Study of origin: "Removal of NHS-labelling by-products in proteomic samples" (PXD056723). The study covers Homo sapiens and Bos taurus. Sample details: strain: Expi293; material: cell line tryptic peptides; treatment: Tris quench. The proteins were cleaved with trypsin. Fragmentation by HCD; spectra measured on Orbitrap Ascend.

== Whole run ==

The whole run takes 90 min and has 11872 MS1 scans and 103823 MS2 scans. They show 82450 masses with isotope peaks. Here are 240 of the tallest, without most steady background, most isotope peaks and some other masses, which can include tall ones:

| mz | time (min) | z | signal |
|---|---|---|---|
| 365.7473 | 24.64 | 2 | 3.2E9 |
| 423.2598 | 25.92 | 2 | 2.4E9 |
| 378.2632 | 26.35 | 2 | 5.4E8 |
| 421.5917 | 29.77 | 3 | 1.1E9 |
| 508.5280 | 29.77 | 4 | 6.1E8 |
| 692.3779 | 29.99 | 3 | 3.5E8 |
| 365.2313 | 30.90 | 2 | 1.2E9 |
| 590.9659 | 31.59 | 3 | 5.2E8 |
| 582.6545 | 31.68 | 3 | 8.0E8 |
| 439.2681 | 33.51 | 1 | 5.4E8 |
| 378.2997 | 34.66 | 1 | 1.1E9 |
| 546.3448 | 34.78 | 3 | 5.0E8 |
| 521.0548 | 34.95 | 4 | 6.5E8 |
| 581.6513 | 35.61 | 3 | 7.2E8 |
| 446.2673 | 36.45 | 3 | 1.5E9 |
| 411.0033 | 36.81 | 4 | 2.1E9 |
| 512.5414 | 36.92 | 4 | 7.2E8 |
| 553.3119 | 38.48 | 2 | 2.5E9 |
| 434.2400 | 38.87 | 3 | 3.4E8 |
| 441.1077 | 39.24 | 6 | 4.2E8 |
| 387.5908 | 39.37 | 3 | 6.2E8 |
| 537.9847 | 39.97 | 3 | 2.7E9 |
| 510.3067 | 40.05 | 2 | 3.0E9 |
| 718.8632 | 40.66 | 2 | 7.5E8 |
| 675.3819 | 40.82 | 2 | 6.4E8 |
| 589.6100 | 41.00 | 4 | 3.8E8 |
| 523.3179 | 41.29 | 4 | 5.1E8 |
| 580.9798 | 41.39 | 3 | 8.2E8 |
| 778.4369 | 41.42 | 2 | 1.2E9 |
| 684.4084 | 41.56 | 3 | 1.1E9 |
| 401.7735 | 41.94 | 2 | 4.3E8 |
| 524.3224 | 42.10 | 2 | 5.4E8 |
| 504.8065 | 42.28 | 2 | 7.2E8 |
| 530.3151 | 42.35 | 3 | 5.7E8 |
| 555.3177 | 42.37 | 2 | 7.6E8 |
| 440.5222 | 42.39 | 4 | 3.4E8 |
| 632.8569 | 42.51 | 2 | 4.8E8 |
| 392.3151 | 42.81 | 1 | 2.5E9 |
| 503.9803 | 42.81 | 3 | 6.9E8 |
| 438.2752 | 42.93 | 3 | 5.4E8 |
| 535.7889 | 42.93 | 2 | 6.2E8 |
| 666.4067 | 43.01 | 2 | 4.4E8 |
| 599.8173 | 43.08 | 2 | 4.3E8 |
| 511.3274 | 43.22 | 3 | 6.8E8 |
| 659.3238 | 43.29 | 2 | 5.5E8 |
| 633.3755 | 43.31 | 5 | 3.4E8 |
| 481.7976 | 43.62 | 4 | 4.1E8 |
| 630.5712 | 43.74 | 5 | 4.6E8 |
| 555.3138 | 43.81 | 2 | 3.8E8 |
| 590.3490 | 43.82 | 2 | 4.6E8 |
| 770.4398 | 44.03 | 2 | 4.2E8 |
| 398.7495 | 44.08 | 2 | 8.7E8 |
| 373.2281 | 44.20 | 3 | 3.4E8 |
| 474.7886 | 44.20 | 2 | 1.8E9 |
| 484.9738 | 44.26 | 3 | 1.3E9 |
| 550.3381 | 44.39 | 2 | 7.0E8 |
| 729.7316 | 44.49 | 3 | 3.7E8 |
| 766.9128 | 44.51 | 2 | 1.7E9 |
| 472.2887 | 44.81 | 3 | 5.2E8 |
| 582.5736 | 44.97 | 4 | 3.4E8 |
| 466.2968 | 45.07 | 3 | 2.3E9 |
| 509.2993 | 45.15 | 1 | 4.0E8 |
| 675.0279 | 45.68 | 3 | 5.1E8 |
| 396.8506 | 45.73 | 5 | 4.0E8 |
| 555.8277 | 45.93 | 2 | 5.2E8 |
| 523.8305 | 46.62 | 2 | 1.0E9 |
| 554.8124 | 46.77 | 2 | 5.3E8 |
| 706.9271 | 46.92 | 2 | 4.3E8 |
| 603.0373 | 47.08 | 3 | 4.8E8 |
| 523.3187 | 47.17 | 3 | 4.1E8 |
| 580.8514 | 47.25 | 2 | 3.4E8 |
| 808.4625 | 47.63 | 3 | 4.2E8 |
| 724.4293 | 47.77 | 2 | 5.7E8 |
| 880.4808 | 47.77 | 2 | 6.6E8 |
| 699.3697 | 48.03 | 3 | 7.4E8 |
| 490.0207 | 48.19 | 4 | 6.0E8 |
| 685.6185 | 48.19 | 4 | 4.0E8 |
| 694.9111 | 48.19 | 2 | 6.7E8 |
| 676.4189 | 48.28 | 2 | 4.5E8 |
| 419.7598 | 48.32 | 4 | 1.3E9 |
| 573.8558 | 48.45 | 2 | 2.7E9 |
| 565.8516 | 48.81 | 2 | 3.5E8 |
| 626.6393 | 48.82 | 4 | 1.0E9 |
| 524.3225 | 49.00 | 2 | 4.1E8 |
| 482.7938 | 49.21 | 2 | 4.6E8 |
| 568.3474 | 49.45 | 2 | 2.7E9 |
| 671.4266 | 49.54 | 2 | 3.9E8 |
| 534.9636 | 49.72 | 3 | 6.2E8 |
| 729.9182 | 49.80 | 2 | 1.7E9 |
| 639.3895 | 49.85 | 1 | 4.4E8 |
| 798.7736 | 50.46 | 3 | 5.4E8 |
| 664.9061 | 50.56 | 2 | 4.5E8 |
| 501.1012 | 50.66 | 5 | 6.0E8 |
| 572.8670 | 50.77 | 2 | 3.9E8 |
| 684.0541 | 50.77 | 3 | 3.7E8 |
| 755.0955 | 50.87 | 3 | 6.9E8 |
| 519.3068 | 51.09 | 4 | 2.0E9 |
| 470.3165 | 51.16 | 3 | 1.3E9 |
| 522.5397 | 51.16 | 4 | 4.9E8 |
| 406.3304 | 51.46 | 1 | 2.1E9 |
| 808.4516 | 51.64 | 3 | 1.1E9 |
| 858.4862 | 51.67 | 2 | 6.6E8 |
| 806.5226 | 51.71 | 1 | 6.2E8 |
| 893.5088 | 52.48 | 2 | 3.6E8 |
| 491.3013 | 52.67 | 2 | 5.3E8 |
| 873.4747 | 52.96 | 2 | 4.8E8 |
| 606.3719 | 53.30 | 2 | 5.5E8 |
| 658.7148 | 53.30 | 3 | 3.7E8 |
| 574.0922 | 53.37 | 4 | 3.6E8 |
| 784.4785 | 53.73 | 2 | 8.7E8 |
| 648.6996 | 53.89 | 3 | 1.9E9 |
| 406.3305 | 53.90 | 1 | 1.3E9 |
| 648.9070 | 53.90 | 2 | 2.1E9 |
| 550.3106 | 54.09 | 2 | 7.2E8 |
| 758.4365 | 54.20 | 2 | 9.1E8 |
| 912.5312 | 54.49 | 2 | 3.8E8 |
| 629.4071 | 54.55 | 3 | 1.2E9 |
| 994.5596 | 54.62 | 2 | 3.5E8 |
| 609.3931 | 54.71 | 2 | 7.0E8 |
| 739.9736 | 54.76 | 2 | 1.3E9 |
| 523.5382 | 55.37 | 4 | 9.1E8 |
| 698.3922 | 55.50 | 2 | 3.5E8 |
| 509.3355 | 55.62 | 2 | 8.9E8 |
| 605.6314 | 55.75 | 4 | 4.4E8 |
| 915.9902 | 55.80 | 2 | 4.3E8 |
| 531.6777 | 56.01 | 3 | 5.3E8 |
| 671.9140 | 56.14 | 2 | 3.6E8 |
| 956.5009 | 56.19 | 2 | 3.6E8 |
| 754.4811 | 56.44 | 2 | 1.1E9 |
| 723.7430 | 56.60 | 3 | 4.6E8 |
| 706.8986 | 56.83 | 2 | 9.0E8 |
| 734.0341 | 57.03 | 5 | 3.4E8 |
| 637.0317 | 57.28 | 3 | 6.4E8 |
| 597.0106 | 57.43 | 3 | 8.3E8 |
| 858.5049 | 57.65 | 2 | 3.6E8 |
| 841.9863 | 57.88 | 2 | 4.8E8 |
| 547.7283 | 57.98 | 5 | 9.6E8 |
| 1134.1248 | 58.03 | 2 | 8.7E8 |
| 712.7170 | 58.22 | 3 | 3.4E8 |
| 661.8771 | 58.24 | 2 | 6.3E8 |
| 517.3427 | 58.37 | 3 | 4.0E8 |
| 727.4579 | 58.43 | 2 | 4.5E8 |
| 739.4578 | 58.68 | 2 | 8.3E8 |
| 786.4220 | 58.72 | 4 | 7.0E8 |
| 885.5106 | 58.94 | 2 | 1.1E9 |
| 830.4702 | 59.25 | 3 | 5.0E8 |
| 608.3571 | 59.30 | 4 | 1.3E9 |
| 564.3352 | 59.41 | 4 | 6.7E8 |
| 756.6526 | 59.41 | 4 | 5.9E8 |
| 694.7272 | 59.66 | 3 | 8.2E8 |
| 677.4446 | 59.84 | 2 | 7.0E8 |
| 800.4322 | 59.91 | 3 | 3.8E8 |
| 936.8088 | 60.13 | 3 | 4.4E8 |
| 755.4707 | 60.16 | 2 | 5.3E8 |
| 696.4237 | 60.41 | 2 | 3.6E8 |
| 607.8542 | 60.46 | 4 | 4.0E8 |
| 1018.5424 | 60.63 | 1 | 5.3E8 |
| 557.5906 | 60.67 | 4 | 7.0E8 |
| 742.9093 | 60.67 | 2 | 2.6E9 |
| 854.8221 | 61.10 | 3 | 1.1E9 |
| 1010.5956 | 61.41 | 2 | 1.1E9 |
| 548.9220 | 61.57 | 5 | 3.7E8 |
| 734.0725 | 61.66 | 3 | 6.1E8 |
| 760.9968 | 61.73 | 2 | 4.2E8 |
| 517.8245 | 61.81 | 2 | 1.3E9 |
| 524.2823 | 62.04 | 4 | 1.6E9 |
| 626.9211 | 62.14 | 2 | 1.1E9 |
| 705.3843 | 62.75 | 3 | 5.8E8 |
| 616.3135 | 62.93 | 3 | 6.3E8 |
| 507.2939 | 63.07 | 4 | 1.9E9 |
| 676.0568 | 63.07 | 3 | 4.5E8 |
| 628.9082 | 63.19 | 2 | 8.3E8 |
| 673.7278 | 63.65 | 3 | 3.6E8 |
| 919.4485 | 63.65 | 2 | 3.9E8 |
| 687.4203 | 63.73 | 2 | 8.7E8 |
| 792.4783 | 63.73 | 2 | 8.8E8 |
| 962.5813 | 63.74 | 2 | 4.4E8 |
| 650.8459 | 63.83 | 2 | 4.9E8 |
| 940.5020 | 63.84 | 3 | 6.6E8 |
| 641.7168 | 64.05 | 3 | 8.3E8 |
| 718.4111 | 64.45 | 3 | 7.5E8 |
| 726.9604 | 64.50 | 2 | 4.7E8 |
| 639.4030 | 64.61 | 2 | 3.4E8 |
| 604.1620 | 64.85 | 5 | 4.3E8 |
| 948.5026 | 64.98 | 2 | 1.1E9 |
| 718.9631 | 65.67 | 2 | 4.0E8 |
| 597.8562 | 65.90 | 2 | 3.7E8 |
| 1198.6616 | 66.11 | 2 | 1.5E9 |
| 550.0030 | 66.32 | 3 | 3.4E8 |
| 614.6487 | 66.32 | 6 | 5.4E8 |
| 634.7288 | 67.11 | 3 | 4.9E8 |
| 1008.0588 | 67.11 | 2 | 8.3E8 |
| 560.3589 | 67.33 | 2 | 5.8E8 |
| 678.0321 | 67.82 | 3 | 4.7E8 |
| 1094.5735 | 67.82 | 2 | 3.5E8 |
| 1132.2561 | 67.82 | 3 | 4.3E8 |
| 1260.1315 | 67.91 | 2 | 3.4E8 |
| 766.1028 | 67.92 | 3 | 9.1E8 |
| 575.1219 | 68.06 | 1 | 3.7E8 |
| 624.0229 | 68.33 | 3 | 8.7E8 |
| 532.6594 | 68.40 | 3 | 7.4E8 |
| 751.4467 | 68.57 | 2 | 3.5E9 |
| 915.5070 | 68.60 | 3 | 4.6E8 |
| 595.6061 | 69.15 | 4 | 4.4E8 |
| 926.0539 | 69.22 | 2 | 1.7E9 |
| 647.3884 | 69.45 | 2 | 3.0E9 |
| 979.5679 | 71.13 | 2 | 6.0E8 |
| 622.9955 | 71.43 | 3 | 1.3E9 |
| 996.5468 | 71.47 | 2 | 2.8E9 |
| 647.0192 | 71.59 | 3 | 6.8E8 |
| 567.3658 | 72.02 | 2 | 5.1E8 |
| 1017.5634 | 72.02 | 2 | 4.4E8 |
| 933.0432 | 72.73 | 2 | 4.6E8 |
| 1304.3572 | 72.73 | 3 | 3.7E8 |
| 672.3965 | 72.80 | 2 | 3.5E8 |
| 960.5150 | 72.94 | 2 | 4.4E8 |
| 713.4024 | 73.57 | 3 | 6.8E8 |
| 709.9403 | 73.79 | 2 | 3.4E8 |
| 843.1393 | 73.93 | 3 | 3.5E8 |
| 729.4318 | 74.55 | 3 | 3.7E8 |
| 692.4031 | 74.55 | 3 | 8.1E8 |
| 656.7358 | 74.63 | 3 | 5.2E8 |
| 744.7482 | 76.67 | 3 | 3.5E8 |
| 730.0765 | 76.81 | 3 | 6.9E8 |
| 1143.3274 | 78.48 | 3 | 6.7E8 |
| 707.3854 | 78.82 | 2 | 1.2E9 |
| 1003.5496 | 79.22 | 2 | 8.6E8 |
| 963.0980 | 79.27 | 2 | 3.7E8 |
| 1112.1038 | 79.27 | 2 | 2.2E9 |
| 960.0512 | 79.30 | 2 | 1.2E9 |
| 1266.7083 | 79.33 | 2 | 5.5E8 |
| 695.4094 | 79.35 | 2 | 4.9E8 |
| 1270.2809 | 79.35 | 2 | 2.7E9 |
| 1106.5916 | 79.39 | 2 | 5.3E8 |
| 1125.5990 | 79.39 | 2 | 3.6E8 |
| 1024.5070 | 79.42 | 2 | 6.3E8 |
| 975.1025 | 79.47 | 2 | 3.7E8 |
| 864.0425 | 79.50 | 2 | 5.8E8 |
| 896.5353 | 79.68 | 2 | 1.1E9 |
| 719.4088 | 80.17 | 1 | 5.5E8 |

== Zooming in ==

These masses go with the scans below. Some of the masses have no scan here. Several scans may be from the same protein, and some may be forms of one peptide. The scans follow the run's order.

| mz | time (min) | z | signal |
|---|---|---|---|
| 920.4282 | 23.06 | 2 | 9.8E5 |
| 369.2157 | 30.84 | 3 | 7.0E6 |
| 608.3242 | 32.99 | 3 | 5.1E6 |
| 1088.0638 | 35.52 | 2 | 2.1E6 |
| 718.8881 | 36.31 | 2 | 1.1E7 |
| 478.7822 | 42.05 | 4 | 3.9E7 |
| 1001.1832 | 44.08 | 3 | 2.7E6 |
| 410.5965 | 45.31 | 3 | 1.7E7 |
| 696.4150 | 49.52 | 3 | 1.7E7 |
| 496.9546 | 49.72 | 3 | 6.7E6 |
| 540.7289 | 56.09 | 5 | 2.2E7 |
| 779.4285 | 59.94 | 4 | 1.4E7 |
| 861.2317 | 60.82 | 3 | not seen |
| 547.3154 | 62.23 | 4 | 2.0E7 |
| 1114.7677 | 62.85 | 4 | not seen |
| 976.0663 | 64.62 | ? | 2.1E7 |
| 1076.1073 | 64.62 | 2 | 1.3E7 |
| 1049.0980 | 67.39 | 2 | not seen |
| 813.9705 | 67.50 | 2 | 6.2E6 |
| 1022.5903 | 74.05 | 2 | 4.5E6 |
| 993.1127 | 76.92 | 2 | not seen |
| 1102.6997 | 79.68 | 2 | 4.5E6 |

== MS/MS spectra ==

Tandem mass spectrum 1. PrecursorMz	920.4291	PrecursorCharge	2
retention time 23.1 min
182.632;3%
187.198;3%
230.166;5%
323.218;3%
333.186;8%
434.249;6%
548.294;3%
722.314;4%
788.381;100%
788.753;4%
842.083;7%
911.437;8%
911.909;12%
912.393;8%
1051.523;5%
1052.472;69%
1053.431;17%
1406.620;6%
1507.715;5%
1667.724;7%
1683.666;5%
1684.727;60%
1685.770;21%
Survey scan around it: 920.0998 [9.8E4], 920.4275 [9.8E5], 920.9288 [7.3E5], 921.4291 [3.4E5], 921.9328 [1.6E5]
Fragment ions:
788.38: y7
1052.47: b7
911.91: precursor-NH3++
333.19: y3
434.25: b1
548.29: b2
Suggested sequence: [+304.2071]-ENSSSQDPQTEGTR
Assignment confidence: probable, 90%
Lower-ranked matches: none in contention

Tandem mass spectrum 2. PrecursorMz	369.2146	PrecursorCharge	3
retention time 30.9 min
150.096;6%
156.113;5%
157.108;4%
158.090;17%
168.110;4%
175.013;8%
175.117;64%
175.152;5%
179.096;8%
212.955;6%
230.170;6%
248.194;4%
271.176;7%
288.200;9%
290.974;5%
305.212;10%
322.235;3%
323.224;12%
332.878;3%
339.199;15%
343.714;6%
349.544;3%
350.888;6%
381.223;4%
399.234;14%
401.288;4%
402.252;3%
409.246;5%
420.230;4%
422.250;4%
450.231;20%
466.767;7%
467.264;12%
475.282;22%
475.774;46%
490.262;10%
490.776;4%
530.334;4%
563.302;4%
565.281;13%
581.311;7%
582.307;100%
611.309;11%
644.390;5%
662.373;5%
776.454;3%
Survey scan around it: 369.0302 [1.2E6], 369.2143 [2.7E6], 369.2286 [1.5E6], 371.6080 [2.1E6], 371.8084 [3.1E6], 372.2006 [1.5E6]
Fragment ions: no ion series assigned
Suggested sequence: none found

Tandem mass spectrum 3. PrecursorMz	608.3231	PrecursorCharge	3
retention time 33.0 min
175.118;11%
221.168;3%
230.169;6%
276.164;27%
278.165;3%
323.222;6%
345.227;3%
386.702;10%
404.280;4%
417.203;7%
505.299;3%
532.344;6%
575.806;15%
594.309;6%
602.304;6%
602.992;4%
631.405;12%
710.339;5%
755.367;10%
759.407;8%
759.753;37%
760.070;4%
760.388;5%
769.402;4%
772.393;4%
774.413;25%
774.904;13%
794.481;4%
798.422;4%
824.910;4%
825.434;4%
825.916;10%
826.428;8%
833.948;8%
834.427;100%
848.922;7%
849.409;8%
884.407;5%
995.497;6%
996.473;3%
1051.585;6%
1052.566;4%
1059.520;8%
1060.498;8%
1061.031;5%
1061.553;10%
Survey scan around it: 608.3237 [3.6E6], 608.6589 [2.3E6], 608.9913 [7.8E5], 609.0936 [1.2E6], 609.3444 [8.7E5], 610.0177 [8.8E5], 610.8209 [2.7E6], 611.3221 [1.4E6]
Fragment ions:
276.16: y2
774.41: b10++
631.41: b3
175.12: y1
755.37: y6-NH3
386.70: y6++
532.34: b2
1051.59: b6
884.41: y7-NH3
710.34: y11++
794.48: b4
404.28: b1
772.39: y6
Suggested sequence: [+304.2071]-VQVYQEPNRETR
Assignment confidence: secure, 99%
Lower-ranked matches: none in contention

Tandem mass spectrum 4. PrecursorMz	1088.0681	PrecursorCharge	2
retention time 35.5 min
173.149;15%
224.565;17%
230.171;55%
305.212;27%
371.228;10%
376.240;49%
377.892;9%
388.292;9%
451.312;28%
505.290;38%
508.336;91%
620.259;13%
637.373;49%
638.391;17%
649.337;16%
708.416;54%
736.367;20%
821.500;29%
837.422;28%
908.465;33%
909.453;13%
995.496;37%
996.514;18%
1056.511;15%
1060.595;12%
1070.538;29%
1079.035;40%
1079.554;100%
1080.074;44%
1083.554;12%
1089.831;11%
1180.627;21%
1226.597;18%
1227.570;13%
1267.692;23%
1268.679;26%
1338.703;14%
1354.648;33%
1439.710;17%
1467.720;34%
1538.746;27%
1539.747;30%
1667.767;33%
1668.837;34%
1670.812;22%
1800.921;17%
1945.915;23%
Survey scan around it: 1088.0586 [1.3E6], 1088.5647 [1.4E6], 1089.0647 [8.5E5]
Fragment ions:
1079.55: precursor-NH3++
508.34: y2
708.42: y4
637.37: y3
505.29: b2
995.50: b8
1467.72: b13
908.47: b7
1667.77: b15
1354.65: b12
1539.75: b14 isotope
821.50: y5
451.31: y1
837.42: b6
305.21: whole tag
1538.75: b14
1267.69: y10
1670.81: y15
1180.63: y9
736.37: b5
1226.60: b11
1439.71: a13
649.34: b4
1338.70: y11
Suggested sequence: [+304.2071]-AEGSSTASSGSQLAEGK[+304.2071]
Assignment confidence: secure, 99%
Lower-ranked matches: none in contention

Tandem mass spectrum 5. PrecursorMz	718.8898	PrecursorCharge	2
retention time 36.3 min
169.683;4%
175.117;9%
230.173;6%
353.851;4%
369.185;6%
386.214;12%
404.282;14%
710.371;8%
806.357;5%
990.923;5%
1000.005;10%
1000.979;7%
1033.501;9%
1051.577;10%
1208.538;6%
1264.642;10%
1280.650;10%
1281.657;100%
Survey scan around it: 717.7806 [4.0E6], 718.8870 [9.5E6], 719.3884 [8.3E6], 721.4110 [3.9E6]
Compared with scan 3, this peptide measures about 386.18 Da lighter. The peaks in common include that scan's b1, b6 and y1. Moved by the same mass: that scan's y6 to 386.21 (y3 here).
Fragment ions:
404.28: b1
386.21: y3
1051.58: b6
1033.50: y8
175.12: y1
710.37: precursor-NH3++
369.19: y3-NH3
Suggested sequence: [+304.2071]-VQVYQEPNR
Assignment confidence: probable, 90%
Lower-ranked matches: none in contention

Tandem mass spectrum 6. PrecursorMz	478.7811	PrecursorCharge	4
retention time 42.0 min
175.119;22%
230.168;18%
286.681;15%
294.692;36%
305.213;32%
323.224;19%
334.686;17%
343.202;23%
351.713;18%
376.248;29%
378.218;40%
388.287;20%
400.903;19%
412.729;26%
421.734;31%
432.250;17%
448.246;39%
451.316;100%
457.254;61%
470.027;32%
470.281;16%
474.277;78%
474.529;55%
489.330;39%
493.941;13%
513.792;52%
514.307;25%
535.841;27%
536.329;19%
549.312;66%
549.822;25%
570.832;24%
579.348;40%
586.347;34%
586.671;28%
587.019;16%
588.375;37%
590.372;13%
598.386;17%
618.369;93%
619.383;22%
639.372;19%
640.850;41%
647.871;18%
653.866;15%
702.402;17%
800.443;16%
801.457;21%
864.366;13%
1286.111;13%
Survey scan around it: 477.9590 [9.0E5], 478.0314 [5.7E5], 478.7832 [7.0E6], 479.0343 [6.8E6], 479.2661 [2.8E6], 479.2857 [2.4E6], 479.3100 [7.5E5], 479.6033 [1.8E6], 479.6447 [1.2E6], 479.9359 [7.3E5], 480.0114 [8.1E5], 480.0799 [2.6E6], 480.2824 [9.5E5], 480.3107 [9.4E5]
Fragment ions:
451.32: y1
618.37: b3
474.28: precursor-H2O++++
549.31: b8++
457.25: b6++
474.53: precursor-NH3++++
513.79: b7++
378.22: b4++
579.35: y8++
448.25: b6-H2O++
489.33: b2
588.38: y2
294.69: y2++
305.21: whole tag
421.73: b5++
376.25: b1
535.84: y7++
412.73: b5-H2O++
570.83: y8-NH3++
343.20: y3-NH3++
639.37: y9-NH3++
647.87: y9++
351.71: y3++
702.40: y3
432.25: y9+++
653.87: b10-H2O++
590.37: a3
Suggested sequence: [+304.2071]-ALEHSALAINHK[+304.2071]
Assignment confidence: secure, 99%
Lower-ranked matches: none in contention

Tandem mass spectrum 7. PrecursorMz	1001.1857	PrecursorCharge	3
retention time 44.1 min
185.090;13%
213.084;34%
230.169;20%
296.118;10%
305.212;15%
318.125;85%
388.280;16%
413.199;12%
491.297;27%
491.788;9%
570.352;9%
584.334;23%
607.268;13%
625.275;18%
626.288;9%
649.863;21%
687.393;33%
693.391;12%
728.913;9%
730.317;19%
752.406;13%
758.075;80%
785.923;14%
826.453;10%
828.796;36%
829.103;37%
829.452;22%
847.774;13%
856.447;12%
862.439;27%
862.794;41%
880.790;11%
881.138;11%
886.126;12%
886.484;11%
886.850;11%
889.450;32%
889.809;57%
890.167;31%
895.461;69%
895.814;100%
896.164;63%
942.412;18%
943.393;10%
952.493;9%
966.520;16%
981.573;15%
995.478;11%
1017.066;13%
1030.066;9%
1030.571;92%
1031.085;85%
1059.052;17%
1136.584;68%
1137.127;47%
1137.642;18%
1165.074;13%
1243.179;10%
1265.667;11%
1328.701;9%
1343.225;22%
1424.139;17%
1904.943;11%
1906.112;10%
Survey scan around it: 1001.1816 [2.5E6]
Fragment ions:
1030.57: b11++
318.13: y3
491.30: b3++
649.86: b6++
730.32: y7
942.41: y9
305.21: whole tag
981.57: b3
785.92: b9++
693.39: b7++
728.91: b8++
Suggested sequence: [+304.2071]-EK[+304.2071]DSVMSANGK[+304.2071]PDPDTVPDS
Assignment confidence: probable, 90%
Lower-ranked matches: none in contention

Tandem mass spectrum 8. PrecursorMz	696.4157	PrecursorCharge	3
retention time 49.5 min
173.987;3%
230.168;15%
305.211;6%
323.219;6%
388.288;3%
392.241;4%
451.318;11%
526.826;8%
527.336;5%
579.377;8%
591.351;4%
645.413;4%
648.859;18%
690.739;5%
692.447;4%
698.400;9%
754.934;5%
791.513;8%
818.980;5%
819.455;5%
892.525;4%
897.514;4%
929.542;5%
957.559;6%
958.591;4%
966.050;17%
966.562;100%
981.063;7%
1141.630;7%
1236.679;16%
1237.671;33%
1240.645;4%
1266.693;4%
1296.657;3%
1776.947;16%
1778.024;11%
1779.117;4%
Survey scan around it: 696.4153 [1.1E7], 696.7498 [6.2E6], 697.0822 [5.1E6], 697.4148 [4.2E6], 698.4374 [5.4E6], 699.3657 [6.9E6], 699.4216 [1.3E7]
Fragment ions:
648.86: b6++
451.32: y1
698.40: b7++
579.38: y2
791.51: y4
526.83: b4++
305.21: whole tag
690.74: precursor-NH3+++
818.98: b9++
754.93: b8++
591.35: b5++
392.24: b1
692.45: y3
Suggested sequence: [+304.2071]-SLK[+304.2071]DEDVLQK[+304.2071]
Assignment confidence: probable, 95%
Lower-ranked matches: none in contention

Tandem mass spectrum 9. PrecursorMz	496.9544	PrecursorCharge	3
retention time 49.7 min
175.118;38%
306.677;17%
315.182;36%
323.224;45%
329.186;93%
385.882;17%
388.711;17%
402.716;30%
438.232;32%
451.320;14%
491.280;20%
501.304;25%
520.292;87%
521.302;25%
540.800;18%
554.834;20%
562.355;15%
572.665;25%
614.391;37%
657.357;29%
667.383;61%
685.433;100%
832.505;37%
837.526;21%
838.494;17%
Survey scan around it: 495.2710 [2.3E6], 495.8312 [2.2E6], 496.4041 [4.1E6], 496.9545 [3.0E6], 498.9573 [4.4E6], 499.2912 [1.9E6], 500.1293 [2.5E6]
Fragment ions:
685.43: y6
329.19: b3++
520.29: b2
175.12: y1
832.51: y7
614.39: y5
438.23: b5++
402.72: b4++
657.36: b3
501.30: y4
491.28: precursor-NH3+++
Suggested sequence: [+304.2071]-TNHFAIVNLR
Assignment confidence: probable, 90%
Lower-ranked matches: none in contention

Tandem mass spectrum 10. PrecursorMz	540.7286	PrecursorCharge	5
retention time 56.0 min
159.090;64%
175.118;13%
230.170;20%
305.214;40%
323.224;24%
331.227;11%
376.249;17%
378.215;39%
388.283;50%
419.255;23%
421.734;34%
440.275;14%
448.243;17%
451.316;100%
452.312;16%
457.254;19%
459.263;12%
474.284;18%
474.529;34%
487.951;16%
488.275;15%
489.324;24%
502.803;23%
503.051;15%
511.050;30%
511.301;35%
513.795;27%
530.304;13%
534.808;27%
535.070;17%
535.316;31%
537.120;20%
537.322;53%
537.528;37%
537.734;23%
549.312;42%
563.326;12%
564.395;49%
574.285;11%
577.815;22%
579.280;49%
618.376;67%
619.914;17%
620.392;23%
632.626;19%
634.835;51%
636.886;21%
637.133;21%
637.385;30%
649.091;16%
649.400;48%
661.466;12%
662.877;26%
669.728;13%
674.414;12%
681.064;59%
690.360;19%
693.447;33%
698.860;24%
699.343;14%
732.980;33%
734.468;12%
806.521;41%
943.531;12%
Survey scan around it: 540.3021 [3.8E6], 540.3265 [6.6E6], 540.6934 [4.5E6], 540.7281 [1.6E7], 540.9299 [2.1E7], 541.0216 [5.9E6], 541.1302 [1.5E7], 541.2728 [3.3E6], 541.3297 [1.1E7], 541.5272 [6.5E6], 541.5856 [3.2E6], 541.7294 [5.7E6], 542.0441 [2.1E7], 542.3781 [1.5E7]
Compared with scan 6, this peptide measures about 787.51 Da heavier. The peaks in common include that scan's b2, b3, b4++, b5++, b6++, b7++, b8++ and y1.
Fragment ions:
451.32: y1
618.38: b3
537.32: precursor-NH3^5
564.40: y2
549.31: b8++
806.52: y4
305.21: whole tag
378.22: b4++
421.73: b5++
693.45: y3
513.80: b7++
662.88: b10++
489.32: b2
537.12: precursor-H2O^5
457.25: b6++
448.24: b6-H2O++
619.91: y5++
376.25: b1
669.73: b13+++
Suggested sequence: [+304.2071]-ALEHSALAINHK[+304.2071]LEIK[+304.2071]
Assignment confidence: secure, 99%
Lower-ranked matches: none in contention

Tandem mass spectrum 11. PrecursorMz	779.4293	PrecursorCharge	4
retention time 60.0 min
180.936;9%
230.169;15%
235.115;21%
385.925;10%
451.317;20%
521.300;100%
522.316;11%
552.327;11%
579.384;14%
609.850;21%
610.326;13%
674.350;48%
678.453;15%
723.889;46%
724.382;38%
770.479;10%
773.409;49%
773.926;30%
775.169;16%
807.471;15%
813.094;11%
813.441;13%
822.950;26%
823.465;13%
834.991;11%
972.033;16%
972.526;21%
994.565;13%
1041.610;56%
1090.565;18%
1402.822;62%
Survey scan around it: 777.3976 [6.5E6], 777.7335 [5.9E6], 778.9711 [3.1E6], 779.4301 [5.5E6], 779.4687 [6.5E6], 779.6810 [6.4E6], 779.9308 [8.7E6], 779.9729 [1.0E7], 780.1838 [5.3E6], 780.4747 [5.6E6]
Fragment ions:
521.30: y6++
1041.61: y6
674.35: b9++
723.89: b10++
822.95: b12++
972.53: b6-H2O
451.32: y1
972.03: b15-H2O++
775.17: precursor-NH3++++
678.45: y3
579.38: y2
552.33: b7++
834.99: y12++
813.09: b19+++
Suggested sequence: [+304.2071]-RIEESAIDEVVVTNTIPHEVQK[+304.2071]
Assignment confidence: probable, 90%
Lower-ranked matches: none in contention

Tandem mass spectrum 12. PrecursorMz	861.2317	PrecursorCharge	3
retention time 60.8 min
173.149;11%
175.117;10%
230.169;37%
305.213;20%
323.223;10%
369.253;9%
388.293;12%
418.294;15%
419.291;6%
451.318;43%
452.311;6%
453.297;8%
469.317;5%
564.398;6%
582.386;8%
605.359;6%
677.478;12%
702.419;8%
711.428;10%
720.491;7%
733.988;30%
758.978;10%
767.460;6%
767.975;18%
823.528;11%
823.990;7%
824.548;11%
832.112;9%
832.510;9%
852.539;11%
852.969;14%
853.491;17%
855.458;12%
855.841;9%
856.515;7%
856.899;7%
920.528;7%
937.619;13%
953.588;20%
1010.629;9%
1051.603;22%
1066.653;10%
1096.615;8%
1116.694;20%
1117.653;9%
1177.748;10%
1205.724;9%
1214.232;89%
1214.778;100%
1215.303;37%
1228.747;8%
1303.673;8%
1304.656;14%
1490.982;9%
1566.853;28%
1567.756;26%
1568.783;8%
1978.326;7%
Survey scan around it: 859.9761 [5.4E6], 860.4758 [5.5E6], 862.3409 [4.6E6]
Fragment ions:
451.32: y1
733.99: b5++
305.21: whole tag
937.62: b3
677.48: y3
824.55: b2
823.53: b7-NH3++
564.40: y2
469.32: b3++
Suggested sequence: [+304.2071]-SK[+304.2071]LPK[+304.2071]PVQNLIK[+304.2071]
Assignment confidence: probable, 90%
Lower-ranked matches: none in contention

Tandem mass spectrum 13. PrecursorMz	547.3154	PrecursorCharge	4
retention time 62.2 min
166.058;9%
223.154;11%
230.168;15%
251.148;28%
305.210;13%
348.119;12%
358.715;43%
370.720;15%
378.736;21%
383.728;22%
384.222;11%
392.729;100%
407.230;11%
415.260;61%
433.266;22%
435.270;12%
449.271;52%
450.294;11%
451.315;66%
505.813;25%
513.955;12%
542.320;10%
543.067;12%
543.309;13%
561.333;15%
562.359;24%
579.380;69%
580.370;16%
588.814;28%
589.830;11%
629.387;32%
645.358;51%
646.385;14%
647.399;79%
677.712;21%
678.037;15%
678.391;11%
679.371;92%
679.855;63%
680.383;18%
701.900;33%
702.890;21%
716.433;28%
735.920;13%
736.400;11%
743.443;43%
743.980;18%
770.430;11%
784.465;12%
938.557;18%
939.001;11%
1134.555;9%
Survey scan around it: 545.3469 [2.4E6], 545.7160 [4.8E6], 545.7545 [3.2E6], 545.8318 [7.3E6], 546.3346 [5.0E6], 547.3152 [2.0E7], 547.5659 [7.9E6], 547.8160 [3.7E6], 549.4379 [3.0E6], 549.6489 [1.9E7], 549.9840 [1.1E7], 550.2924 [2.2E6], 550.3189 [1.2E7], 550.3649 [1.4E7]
Fragment ions:
392.73: b5++
679.37: b10++
647.40: b4
579.38: y2
451.32: y1
415.26: y4++
449.27: b6++
645.36: y8++
358.72: y3++
701.90: y9++
629.39: b4-H2O
716.43: y3
251.15: int. HL
588.81: y7++
505.81: b7++
433.27: b2
383.73: b5-H2O++
305.21: whole tag
735.92: b11++
513.96: y10+++
348.12: int. TMD
784.47: b5
543.07: precursor-NH3++++
770.43: y10++
223.15: int. HL-CO
Suggested sequence: [+304.2071]-AGLTHLITMDLHQK[+304.2071]
Assignment confidence: favoured, 70%
Lower-ranked matches: [+304.2071]-AGLTHIITMDLHQK[+304.2071] - outside chance, 30%

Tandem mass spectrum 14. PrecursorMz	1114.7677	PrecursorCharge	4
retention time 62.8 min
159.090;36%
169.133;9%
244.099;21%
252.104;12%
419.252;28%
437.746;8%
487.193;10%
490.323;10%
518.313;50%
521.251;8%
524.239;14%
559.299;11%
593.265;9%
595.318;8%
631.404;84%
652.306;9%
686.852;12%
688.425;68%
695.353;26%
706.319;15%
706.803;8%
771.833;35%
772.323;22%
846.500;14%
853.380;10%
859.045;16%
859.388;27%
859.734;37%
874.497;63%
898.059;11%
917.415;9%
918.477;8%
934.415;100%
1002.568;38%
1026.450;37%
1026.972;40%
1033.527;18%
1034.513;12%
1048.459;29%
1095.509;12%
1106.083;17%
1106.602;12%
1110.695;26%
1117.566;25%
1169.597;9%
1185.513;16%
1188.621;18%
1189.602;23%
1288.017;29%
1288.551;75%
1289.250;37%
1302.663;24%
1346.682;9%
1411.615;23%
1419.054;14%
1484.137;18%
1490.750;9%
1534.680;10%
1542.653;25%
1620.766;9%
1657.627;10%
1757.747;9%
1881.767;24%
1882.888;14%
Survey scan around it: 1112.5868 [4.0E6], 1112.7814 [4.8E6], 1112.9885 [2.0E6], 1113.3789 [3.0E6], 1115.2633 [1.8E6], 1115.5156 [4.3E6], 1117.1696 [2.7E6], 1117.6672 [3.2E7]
Fragment ions:
934.42: y9
631.40: b3
688.43: b4
874.50: b5
518.31: b2
1002.57: b6
1026.45: y19++
159.09: immonium W
771.83: y14++
1048.46: y10
419.25: b1
1542.65: y14
1302.66: b9
1411.62: y13
1188.62: b8
859.05: y24+++
1185.51: y11
706.32: y13++
524.24: int. PTTSH
490.32: a2
487.19: int. GWQD
593.27: y11++
1490.75: b11
652.31: y18+++
521.25: y5
Suggested sequence: [+304.2071]-NVLGWQDANSTEFDPTTSHPVVVDMPEHNPGQMGGTMR
Assignment confidence: probable, 90%
Lower-ranked matches: none in contention

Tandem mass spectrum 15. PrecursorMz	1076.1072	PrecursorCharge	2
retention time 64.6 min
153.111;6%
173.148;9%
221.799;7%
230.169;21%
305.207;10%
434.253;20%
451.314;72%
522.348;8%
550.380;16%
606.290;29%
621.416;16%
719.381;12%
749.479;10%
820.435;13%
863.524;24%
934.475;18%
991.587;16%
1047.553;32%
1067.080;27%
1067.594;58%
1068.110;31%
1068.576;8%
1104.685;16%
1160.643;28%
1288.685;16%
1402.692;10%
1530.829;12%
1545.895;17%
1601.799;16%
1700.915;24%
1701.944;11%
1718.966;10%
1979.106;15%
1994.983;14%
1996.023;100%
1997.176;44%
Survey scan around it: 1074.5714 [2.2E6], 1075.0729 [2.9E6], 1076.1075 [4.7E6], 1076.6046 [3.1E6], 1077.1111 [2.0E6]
Fragment ions:
451.31: y1
1067.59: precursor-NH3++
1047.55: b7
606.29: b3
1160.64: b8
1700.92: b13
863.52: y5
434.25: b1
934.48: b6
1545.90: y11
991.59: y6
1104.69: y7
550.38: y2
621.42: y3
1288.69: b9
820.44: b5
1530.83: b11
719.38: b4
749.48: y4
Suggested sequence: [+304.2071]-EGDLTNLLQNQAVK[+304.2071]
Assignment confidence: secure, 99%
Lower-ranked matches: none in contention

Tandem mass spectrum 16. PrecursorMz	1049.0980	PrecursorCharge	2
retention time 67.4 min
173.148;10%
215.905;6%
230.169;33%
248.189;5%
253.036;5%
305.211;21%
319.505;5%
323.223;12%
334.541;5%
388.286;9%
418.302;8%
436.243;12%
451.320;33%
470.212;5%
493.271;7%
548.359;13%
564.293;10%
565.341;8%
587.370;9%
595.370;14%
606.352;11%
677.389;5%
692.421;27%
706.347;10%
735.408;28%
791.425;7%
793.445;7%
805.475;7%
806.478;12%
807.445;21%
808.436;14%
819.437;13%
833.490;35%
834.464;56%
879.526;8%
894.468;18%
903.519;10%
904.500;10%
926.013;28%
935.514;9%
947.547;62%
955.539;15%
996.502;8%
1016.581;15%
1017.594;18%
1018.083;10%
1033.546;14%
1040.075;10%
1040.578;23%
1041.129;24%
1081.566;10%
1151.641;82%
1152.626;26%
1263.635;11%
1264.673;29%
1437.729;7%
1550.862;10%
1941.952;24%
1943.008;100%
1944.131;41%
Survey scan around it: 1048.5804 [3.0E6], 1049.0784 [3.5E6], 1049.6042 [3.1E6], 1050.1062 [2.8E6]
Fragment ions: no ion series assigned
Suggested sequence: no peptide assigned

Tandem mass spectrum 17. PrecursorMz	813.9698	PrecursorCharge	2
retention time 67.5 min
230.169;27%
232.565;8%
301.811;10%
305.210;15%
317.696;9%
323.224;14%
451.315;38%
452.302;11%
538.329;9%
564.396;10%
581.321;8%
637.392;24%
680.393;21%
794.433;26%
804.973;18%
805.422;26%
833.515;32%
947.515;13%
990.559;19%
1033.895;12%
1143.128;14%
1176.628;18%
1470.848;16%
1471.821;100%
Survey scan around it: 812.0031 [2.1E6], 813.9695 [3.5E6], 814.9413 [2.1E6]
Fragment ions:
451.32: y1
833.52: y4
794.43: b4
637.39: y2
680.39: b3
990.56: b6
804.97: precursor-H2O++
1176.63: b7
305.21: whole tag
581.32: b2
Suggested sequence: [+304.2071]-FEVNPVWK[+304.2071]
Assignment confidence: secure, 99%
Lower-ranked matches: none in contention

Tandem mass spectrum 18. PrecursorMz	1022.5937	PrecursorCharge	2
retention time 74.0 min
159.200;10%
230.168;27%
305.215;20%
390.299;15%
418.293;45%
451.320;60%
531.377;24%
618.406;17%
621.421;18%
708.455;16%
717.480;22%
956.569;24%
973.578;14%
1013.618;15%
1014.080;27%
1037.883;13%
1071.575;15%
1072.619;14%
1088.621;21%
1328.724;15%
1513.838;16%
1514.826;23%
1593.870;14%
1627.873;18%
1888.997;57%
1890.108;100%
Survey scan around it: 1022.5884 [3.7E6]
Fragment ions:
451.32: y1
418.29: b1
1014.08: precursor-NH3++
531.38: b2
956.57: y6
717.48: b4
1088.62: b7
305.22: whole tag
621.42: y3
618.41: b3
708.46: y4
390.30: a1
1593.87: b12
Suggested sequence: [+304.2071]-LLSVQQDFTSGLK[+304.2071]
Assignment confidence: secure, 99%
Lower-ranked matches: none in contention

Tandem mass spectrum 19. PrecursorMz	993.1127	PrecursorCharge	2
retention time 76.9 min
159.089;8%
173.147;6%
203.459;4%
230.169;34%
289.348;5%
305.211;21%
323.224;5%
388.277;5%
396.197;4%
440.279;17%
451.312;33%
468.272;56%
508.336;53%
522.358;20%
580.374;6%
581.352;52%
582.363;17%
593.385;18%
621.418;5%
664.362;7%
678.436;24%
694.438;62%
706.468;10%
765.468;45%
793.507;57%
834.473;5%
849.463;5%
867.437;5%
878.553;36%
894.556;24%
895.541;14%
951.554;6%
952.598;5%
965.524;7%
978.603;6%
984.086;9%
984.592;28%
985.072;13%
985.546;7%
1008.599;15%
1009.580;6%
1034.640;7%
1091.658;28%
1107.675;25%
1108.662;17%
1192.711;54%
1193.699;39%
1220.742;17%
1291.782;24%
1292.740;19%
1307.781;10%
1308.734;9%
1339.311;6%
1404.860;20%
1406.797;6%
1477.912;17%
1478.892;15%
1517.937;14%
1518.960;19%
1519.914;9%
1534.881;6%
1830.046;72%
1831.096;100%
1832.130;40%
Fragment ions:
694.44: b3
793.51: b4
468.27: b1
1192.71: y10
508.34: y2
581.35: b2
765.47: y5
878.55: y6
451.31: y1
1091.66: y9
984.59: precursor-NH3++
1107.68: b8
894.56: b5
678.44: y4
1291.78: y11
305.21: whole tag
1404.86: y12
1220.74: b9
440.28: a1
1008.60: b7
1517.94: y13
1307.78: b10
984.09: precursor-H2O++
1034.64: y8
1534.88: b13
621.42: y3
Suggested sequence: [+304.2071]-YILVTGGVISGIGK[+304.2071]
Assignment confidence: secure, 99%
Lower-ranked matches: none in contention

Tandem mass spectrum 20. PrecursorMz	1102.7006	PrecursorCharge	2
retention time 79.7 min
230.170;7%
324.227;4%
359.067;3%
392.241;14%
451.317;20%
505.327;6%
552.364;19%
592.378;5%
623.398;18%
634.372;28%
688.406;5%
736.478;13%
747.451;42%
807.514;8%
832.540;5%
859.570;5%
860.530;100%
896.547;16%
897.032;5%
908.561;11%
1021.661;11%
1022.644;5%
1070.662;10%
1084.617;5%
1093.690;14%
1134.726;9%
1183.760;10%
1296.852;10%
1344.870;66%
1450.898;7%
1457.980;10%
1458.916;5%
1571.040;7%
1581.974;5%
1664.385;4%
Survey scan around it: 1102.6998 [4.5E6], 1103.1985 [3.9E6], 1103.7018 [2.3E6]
Fragment ions:
860.53: b5
1344.87: y10
747.45: b4
634.37: b3
451.32: y1
552.36: y2
623.40: y3
1093.69: precursor-H2O++
392.24: b1
736.48: y4
1021.66: y7
908.56: y6
1183.76: b8
1457.98: y11
1296.85: b9
1070.66: b7
1134.73: y8
807.51: y5
1571.04: y12
1450.90: b11-H2O
505.33: b2
832.54: a5
1581.97: b12
324.23: int. LLP
Suggested sequence: [+304.2071]-SLELLPIILTALATK[+304.2071]
Assignment confidence: secure, 99%
Lower-ranked matches: none in contention

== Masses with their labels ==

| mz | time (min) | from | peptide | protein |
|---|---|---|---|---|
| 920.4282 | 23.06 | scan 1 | [+304.2071]-ENSSSQDPQTEGTR | PVR |
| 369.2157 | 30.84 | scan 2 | unlabelled | - |
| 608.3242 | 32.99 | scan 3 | [+304.2071]-VQVYQEPNRETR | PRPSAP2 |
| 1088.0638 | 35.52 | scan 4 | [+304.2071]-AEGSSTASSGSQLAEGK[+304.2071] | FAM120A |
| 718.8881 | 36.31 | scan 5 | [+304.2071]-VQVYQEPNR | PRPSAP2 |
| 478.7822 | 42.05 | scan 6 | [+304.2071]-ALEHSALAINHK[+304.2071] | CTPS1 (or a close relative) |
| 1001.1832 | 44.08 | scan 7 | [+304.2071]-EK[+304.2071]DSVMSANGK[+304.2071]PDPDTVPDS | MRPL10 |
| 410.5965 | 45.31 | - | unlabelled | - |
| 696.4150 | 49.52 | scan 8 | [+304.2071]-SLK[+304.2071]DEDVLQK[+304.2071] | TECR |
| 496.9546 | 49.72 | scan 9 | [+304.2071]-TNHFAIVNLR | FANCI |
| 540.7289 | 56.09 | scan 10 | [+304.2071]-ALEHSALAINHK[+304.2071]LEIK[+304.2071] | CTPS1 |
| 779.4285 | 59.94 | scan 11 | [+304.2071]-RIEESAIDEVVVTNTIPHEVQK[+304.2071] | PRPSAP2 |
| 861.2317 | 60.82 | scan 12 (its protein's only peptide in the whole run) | [+304.2071]-SK[+304.2071]LPK[+304.2071]PVQNLIK[+304.2071] | PARP1 (rests on one peptide) |
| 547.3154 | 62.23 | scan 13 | [+304.2071]-AGLTHLITMDLHQK[+304.2071] (I or L uncertain) | PRPSAP2 (or a close relative) |
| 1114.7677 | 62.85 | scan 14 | [+304.2071]-NVLGWQDANSTEFDPTTSHPVVVDMPEHNPGQMGGTMR | CTPS1 |
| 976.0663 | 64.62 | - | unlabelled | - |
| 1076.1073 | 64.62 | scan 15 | [+304.2071]-EGDLTNLLQNQAVK[+304.2071] | FANCI |
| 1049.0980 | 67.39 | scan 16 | unlabelled | - |
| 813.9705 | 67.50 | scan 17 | [+304.2071]-FEVNPVWK[+304.2071] | CTPS1 |
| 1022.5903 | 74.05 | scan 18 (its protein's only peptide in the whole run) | [+304.2071]-LLSVQQDFTSGLK[+304.2071] | DTNBP1 (rests on one peptide) |
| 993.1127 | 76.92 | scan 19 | [+304.2071]-YILVTGGVISGIGK[+304.2071] | CTPS1 (or a close relative) |
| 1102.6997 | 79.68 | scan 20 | [+304.2071]-SLELLPIILTALATK[+304.2071] | FANCI |

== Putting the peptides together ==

- Scans 3, 5, 11 and 13: 4 peptides of Phosphoribosyl pyrophosphate synthase-associated protein 2 (PRPSAP2, O60256). These scans cover residues 49-60, 137-150 and 309-330 of its 369 residues. 1 of the peptides could also come from a close relative.
- Scans 6, 10, 14, 17 and 19: 5 peptides of CTP synthase 1 (CTPS1, P17812). These scans cover residues 3-16, 320-335, 412-449 and 482-489 of its 591 residues. 2 of the peptides could also come from a close relative.
- Scans 9, 15 and 20: 3 peptides of Fanconi anemia group I protein (FANCI, Q9NVI1). These scans cover residues 26-39, 126-140 and 1069-1078 of its 1328 residues.